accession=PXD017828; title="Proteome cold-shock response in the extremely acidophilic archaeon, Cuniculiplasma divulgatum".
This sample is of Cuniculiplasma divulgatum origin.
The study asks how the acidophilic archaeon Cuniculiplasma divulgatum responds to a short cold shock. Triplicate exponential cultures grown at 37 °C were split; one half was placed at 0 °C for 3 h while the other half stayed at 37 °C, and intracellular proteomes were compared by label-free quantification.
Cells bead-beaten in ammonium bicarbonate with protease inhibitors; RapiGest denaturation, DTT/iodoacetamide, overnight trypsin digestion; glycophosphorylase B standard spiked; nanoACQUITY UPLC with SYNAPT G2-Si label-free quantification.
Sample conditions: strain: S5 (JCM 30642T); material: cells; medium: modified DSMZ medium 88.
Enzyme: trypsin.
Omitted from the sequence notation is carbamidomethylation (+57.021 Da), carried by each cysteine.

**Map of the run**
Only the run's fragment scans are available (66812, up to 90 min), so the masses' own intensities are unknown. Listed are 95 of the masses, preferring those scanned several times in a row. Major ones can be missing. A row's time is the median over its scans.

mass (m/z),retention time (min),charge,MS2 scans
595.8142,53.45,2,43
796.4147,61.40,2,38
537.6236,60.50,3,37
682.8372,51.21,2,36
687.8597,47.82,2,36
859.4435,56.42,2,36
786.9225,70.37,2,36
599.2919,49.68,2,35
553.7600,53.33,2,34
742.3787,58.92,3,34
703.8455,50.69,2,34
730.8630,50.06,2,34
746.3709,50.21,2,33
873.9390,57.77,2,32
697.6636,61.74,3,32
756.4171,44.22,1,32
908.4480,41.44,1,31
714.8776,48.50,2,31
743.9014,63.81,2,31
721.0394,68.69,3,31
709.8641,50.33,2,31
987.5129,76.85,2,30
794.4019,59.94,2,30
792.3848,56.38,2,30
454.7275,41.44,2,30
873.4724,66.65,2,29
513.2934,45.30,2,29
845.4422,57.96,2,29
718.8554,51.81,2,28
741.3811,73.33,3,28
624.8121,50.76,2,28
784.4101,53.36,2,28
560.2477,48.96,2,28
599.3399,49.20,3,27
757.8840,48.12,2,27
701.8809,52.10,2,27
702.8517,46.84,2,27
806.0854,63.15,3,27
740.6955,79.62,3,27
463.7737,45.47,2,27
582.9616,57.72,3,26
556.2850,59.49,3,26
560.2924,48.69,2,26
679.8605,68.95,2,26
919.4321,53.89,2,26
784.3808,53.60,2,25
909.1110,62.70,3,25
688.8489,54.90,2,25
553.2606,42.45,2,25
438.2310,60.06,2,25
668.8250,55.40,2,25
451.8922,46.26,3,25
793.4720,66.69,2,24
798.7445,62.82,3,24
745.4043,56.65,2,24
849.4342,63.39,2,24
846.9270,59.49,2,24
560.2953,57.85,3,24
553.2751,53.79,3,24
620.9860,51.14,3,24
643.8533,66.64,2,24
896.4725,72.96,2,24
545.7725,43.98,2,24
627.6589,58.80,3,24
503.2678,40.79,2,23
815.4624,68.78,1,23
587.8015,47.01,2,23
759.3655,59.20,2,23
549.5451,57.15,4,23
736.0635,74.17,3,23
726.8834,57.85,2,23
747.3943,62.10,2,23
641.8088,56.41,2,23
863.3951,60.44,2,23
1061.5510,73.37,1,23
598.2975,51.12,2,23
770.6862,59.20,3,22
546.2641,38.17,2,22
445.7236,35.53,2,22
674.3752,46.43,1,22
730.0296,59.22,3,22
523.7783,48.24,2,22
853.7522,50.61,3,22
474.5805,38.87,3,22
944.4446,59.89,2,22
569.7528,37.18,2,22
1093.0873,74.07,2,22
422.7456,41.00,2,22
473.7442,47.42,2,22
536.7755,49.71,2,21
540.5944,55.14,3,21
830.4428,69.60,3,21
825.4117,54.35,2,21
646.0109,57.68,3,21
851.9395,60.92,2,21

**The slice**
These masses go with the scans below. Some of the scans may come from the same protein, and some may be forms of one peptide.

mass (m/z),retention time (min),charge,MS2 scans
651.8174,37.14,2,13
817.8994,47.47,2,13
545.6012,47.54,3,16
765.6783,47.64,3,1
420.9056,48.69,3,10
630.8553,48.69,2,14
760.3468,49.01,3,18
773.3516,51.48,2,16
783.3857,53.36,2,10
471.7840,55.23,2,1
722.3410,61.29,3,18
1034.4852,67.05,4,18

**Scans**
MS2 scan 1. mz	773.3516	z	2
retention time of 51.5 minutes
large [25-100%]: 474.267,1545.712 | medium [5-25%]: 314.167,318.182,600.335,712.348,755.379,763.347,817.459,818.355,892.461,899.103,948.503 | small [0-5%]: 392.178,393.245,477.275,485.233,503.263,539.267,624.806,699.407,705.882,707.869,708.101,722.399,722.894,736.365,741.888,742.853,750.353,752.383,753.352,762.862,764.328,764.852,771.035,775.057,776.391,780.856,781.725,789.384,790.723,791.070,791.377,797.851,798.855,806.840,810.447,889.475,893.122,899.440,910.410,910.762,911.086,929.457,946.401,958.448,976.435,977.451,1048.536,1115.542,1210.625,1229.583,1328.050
Assigned peaks:
600.335 → y5
699.407 → y6
764.852 → parent-NH3^2+
929.457 → y8
946.401 → b8
1115.542 → y9
1229.583 → y10
Ranking:
#1 TSQNWDDVPDQIK	0.90
Source protein: FeS assembly protein SufB (CPM_0641, A0A1N5TRN9)

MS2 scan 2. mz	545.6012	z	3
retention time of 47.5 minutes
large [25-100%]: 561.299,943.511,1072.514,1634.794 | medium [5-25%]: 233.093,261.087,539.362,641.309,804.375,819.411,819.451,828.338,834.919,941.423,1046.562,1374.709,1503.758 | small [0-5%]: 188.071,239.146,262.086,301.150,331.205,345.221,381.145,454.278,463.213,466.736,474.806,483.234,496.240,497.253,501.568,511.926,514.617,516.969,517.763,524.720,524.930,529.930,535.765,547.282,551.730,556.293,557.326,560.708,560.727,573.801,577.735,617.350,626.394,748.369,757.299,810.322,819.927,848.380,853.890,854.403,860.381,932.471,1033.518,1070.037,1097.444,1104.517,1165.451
Assigned peaks:
233.093 → a2
261.087 → b2
466.736 → y7^2+
573.801 → y9^2+
804.375 → y6
932.471 → y7
1033.518 → y8
1374.709 → y11
1503.758 → y12
1634.794 → parent
Ranking:
#1 MEVELTKEEEIER	0.90
Source protein: FeS assembly protein SufB (CPM_0641, A0A1N5TRN9)

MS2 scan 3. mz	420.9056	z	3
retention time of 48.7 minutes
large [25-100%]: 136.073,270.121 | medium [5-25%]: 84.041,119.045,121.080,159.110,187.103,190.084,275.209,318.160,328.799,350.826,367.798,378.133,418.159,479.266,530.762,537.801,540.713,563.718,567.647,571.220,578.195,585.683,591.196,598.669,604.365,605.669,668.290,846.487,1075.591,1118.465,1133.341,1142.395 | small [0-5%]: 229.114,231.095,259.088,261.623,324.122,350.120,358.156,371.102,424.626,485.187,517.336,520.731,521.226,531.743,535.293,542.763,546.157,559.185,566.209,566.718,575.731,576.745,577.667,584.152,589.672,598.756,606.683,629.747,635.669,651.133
Assigned peaks:
159.110 → a2
275.209 → y2
479.266 → y8-H2O^2+
517.336 → y4
537.801 → y9^2+
604.365 → y5
846.487 → y7
Ranking:
#1 SVVEEISEIKK	0.90
Source protein: FeS assembly protein SufB (CPM_0641, A0A1N5TRN9)

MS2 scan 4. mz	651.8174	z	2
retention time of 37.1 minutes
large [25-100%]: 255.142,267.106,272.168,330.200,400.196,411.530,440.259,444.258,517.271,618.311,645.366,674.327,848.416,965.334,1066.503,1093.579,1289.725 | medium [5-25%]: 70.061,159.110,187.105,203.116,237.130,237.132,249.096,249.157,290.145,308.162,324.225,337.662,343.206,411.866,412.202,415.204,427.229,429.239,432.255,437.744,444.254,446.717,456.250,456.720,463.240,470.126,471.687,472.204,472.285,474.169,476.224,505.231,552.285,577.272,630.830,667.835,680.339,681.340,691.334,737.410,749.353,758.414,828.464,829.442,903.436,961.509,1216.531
Assigned peaks:
237.132 → b2
255.142 → y2-NH3
272.168 → y2
343.206 → y3
400.196 → b3
427.229 → y4-NH3
444.258 → y4
681.340 → b6-H2O
903.436 → y8
1066.503 → y9
Ranking:
#1 VHYIEGCTAPR	0.99
Source protein: FeS assembly protein SufB (CPM_0641, A0A1N5TRN9)

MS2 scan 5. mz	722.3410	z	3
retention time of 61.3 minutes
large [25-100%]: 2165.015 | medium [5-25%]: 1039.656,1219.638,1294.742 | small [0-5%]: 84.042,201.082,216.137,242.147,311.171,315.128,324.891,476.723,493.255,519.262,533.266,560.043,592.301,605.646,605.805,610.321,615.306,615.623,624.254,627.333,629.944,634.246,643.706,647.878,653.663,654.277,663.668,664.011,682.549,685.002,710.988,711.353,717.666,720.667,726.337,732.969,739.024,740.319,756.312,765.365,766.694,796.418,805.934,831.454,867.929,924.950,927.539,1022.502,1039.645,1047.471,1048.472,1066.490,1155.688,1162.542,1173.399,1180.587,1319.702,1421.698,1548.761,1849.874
Assigned peaks:
610.321 → y10^2+
867.929 → y14^2+
924.950 → y15^2+
1219.638 → y10
1548.761 → y13
2165.015 → parent
Ranking:
#1 TSQNWDDVPDQIKDTFQK	0.60
#2 none of these	0.40
Source protein: FeS assembly protein SufB (CPM_0641, A0A1N5TRN9), if the peptide is right

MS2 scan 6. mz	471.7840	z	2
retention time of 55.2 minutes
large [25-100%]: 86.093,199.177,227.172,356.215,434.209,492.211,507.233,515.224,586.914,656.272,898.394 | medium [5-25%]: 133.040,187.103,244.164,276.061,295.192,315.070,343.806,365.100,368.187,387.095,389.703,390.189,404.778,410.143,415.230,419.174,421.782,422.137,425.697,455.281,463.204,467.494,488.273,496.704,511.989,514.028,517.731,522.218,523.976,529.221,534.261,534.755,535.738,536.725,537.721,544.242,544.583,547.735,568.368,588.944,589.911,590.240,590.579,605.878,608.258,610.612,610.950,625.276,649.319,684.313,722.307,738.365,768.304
Assigned peaks:
199.177 → a2
227.172 → b2
356.215 → b3
455.281 → b4
488.273 → y4
Ranking:
#1 LLEVNNLK	0.85
#2 none of these	0.15
Source protein: PepT family ABC transporter ATPase (CSP5_1070, A0A1N5UQB3)

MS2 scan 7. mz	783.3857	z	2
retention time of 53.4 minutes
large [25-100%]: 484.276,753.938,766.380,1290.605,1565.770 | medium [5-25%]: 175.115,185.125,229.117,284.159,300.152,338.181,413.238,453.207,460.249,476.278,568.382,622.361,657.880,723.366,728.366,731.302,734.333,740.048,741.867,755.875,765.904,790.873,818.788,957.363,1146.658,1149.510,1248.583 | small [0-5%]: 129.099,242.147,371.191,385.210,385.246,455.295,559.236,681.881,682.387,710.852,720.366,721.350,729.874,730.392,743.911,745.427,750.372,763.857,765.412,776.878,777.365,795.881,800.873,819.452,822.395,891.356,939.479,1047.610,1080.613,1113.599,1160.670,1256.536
Assigned peaks: no assignments
Ranking: unassigned

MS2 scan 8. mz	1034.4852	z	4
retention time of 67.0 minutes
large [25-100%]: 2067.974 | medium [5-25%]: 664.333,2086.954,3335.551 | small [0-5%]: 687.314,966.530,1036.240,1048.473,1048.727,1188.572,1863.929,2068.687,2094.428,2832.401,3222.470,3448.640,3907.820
Assigned peaks:
687.314 → b6
2067.974 → parent^2+
3222.470 → y29
3335.551 → y30
3448.640 → y31
3907.820 → y35
Ranking:
#1 VQCDALLINDDSQSLTFPHDEIYEPTATFSHEASVGK	0.60
#2 none of these	0.40
Source protein: FeS assembly protein SufB (CPM_0641, A0A1N5TRN9), if the peptide is right

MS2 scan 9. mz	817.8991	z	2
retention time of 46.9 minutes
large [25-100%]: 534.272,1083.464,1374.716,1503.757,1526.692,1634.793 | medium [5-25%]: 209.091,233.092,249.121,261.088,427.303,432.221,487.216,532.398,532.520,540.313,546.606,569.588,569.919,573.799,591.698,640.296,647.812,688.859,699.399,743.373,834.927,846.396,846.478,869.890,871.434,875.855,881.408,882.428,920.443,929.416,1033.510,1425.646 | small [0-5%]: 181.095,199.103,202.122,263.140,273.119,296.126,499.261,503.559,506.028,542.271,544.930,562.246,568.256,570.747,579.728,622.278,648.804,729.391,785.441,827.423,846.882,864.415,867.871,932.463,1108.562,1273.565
The same neutral mass as scan 2, in a different charge state. Shared peaks include scan 2's b2, y7, y8, y9^2+, y11 and y12.
Assigned peaks:
233.092 → a2
261.088 → b2
573.799 → y9^2+
743.373 → y12-H2O^2+
932.463 → y7
1033.510 → y8
1374.716 → y11
1503.757 → y12
1634.793 → parent
Ranking:
#1 MEVELTKEEEIER	0.90
Source protein: FeS assembly protein SufB (CPM_0641, A0A1N5TRN9)

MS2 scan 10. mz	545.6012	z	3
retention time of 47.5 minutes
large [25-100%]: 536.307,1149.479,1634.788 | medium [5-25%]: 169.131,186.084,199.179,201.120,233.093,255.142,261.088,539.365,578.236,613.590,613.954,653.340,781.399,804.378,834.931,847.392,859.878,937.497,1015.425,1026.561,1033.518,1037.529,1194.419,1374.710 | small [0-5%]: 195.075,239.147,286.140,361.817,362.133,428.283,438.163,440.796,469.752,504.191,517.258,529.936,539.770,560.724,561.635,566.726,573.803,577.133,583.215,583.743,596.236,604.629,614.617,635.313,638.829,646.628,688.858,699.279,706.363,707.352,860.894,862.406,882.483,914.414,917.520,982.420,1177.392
Same precursor as scan 2 and at about the same time. Shared peaks include scan 2's b2, y6, y8, y9^2+ and y11.
Assigned peaks:
233.093 → a2
261.088 → b2
517.258 → y8^2+
573.803 → y9^2+
804.378 → y6
1033.518 → y8
1374.710 → y11
1634.788 → parent
Ranking:
#1 MEVELTKEEEIER	0.90
Source protein: FeS assembly protein SufB (CPM_0641, A0A1N5TRN9)

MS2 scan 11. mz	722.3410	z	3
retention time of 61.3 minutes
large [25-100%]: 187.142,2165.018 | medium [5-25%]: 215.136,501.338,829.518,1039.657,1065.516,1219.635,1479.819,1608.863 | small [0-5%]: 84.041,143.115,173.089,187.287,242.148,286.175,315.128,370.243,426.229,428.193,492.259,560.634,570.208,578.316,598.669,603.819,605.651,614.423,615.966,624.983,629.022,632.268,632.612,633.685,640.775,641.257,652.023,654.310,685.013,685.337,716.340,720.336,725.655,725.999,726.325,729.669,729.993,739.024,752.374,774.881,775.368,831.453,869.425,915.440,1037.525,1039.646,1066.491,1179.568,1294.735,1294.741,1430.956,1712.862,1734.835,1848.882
Compared with scan 1, this peptide measures about 619.31 Da heavier. Shifted by that mass: that scan's y5 to 1219.635 (y10 here), y9 to 1734.835 (y14 here), y10 to 1848.882 (y15 here).
Assigned peaks:
716.340 → parent-H2O^3+
774.881 → y13^2+
1219.635 → y10
1734.835 → y14
1848.882 → y15
2165.018 → parent
Ranking:
#1 TSQNWDDVPDQIKDTFQK	0.60
#2 none of these	0.40
Source protein: FeS assembly protein SufB (CPM_0641, A0A1N5TRN9), if the peptide is right

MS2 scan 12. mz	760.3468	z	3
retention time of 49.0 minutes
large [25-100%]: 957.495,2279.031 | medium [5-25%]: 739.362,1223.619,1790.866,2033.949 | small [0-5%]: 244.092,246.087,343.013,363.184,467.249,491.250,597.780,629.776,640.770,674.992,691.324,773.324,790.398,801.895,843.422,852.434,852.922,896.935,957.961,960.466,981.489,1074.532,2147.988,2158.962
Assigned peaks:
691.324 → y7
790.398 → y8
801.895 → y15^2+
843.422 → y16-H2O^2+
960.466 → y18^2+
1790.866 → y17
2033.949 → y19
2147.988 → y20
2279.031 → parent
Ranking:
#1 MNNESTGQFEHTIVVGDEGSK	0.90
Source protein: FeS assembly protein SufB (CPM_0641, A0A1N5TRN9)

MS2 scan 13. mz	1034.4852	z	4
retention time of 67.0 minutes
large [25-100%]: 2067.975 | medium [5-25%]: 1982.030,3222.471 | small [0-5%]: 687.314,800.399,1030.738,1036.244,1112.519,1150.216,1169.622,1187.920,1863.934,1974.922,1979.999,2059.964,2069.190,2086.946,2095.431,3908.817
Assigned peaks:
687.314 → b6
800.399 → b7
1112.519 → y30^3+
1150.216 → y31^3+
1187.920 → y32^3+
2067.975 → parent^2+
3222.471 → y29
Ranking:
#1 VQCDALLINDDSQSLTFPHDEIYEPTATFSHEASVGK	0.60
#2 none of these	0.40
Source protein: FeS assembly protein SufB (CPM_0641, A0A1N5TRN9), if the peptide is right

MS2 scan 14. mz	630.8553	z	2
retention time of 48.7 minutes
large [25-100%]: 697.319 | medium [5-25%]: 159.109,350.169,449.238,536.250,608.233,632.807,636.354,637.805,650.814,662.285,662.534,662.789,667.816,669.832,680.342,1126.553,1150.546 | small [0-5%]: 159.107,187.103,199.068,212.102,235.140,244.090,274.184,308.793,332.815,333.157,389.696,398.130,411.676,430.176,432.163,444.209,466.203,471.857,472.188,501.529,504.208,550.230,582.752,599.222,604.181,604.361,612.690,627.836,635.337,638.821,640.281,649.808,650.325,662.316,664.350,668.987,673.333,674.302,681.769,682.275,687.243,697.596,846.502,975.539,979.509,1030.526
Assigned peaks:
604.361 → y5
846.502 → y7
975.539 → y8
Ranking:
#1 SVVEEISEIKK	0.90
Source protein: FeS assembly protein SufB (CPM_0641, A0A1N5TRN9)

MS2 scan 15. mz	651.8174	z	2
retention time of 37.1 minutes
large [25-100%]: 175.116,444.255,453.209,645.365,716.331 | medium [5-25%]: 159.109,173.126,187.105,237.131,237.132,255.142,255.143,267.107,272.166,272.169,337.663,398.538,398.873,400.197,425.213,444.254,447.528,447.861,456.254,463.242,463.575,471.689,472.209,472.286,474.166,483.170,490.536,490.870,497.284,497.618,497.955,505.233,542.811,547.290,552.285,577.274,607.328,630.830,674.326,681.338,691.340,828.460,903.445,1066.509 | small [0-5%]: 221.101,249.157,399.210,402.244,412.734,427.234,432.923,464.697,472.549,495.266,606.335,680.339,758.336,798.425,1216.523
Same precursor as scan 4 and at about the same time. Shared peaks include scan 4's b2, b3, y2, y4, y8 and y9.
Assigned peaks:
175.116 → y1
237.132 → b2
255.143 → y2-NH3
272.169 → y2
400.197 → b3
427.234 → y4-NH3
444.255 → y4
495.266 → b4-H2O
681.338 → b6-H2O
903.445 → y8
1066.509 → y9
Ranking:
#1 VHYIEGCTAPR	0.98
Source protein: FeS assembly protein SufB (CPM_0641, A0A1N5TRN9)

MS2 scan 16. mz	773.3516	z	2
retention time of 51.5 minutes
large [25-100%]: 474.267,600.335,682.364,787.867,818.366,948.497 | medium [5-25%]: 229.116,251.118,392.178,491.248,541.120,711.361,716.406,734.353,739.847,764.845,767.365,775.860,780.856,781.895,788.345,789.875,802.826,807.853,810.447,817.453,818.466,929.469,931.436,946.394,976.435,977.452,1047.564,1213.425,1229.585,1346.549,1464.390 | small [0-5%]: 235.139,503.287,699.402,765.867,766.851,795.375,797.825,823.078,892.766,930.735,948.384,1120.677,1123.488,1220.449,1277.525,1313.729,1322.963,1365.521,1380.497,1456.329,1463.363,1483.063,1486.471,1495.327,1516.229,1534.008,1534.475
The same precursor as scan 1 and at about the same time. Shared peaks include scan 1's b8, y5, y6, y8 and y10.
Assigned peaks:
503.287 → y4
600.335 → y5
682.364 → y6-NH3
699.402 → y6
764.845 → parent-NH3^2+
929.469 → y8
946.394 → b8
1229.585 → y10
Ranking:
#1 TSQNWDDVPDQIK	0.90
Source protein: FeS assembly protein SufB (CPM_0641, A0A1N5TRN9)

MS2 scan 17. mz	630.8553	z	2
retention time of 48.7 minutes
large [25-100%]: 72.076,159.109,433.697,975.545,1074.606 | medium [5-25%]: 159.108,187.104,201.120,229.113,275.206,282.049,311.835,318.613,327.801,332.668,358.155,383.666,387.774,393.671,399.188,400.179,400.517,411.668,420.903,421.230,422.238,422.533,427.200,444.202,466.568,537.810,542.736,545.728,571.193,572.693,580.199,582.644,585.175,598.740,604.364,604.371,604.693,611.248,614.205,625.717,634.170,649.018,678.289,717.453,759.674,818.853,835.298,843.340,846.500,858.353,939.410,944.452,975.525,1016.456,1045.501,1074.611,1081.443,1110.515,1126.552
The same precursor as scan 14 and at about the same time. Recurring here: scan 14's y5, y7 and y8.
Assigned peaks:
275.206 → y2
537.810 → y9^2+
604.364 → y5
717.453 → y6
846.500 → y7
975.545 → y8
1074.606 → y9
Ranking:
#1 SVVEEISEIKK	0.99
Source protein: FeS assembly protein SufB (CPM_0641, A0A1N5TRN9)

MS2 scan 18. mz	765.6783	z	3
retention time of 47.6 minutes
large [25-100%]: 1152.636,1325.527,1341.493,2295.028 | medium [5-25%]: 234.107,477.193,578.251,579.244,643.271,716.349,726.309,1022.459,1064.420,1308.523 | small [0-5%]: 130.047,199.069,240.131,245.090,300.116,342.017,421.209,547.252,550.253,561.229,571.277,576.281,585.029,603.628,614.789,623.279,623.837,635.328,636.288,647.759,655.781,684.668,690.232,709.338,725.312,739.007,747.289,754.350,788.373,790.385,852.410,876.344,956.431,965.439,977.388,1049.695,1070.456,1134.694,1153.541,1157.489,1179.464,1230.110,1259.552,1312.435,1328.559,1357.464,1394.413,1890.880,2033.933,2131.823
Assigned peaks:
709.338 → y13^2+
790.385 → y8
852.410 → y16^2+
1022.459 → b19-H2O^2+
1328.559 → b12-CH4SO
2033.933 → y19
2295.028 → parent
Ranking:
#1 M[Oxidation]NNESTGQFEHTIVVGDEGSK	0.60
#2 none of these	0.40
Source protein: FeS assembly protein SufB (CPM_0641, A0A1N5TRN9), if the peptide is right

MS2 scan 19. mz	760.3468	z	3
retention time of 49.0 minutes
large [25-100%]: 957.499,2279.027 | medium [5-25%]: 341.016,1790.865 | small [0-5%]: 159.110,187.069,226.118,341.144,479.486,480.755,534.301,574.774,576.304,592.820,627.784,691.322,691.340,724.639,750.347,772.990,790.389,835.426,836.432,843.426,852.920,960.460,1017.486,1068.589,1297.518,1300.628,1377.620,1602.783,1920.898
The same precursor as scan 12 and at about the same time. Shared peaks include scan 12's y7, y8, y17 and y18^2+.
Assigned peaks:
691.322 → y7
790.389 → y8
843.426 → y16-H2O^2+
960.460 → y18^2+
1017.486 → y19^2+
1602.783 → y15
1790.865 → y17
2279.027 → parent
Ranking:
#1 MNNESTGQFEHTIVVGDEGSK	0.90
Source protein: FeS assembly protein SufB (CPM_0641, A0A1N5TRN9)

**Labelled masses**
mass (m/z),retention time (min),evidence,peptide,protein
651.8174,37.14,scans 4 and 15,VHYIEGCTAPR,FeS assembly protein SufB (A0A1N5TRN9)
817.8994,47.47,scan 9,MEVELTKEEEIER,FeS assembly protein SufB (A0A1N5TRN9)
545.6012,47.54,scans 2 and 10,MEVELTKEEEIER,FeS assembly protein SufB (A0A1N5TRN9)
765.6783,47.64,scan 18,M[Oxidation]NNESTGQFEHTIVVGDEGSK (uncertain),"FeS assembly protein SufB (A0A1N5TRN9), if the peptide is right"
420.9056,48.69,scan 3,SVVEEISEIKK,FeS assembly protein SufB (A0A1N5TRN9)
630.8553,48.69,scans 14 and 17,SVVEEISEIKK,FeS assembly protein SufB (A0A1N5TRN9)
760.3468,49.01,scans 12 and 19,MNNESTGQFEHTIVVGDEGSK,FeS assembly protein SufB (A0A1N5TRN9)
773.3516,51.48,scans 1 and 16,TSQNWDDVPDQIK,FeS assembly protein SufB (A0A1N5TRN9)
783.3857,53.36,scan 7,unassigned,-
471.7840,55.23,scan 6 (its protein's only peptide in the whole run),LLEVNNLK,PepT family ABC transporter ATPase (A0A1N5UQB3) (rests on one peptide)
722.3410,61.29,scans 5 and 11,TSQNWDDVPDQIKDTFQK (uncertain),"FeS assembly protein SufB (A0A1N5TRN9), if the peptide is right"
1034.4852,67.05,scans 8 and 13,VQCDALLINDDSQSLTFPHDEIYEPTATFSHEASVGK (uncertain),"FeS assembly protein SufB (A0A1N5TRN9), if the peptide is right"

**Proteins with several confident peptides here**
- Scans 1, 2, 3, 4, 9, 10, 12, 14, 15, 16, 17 and 19: 5 peptides of FeS assembly protein SufB (CPM_0641, A0A1N5TRN9). These scans cover residues 1-13, 45-55, 101-113 and 217-248 of its 480 residues. Scans 5, 8, 11, 13 and 18 may belong here too.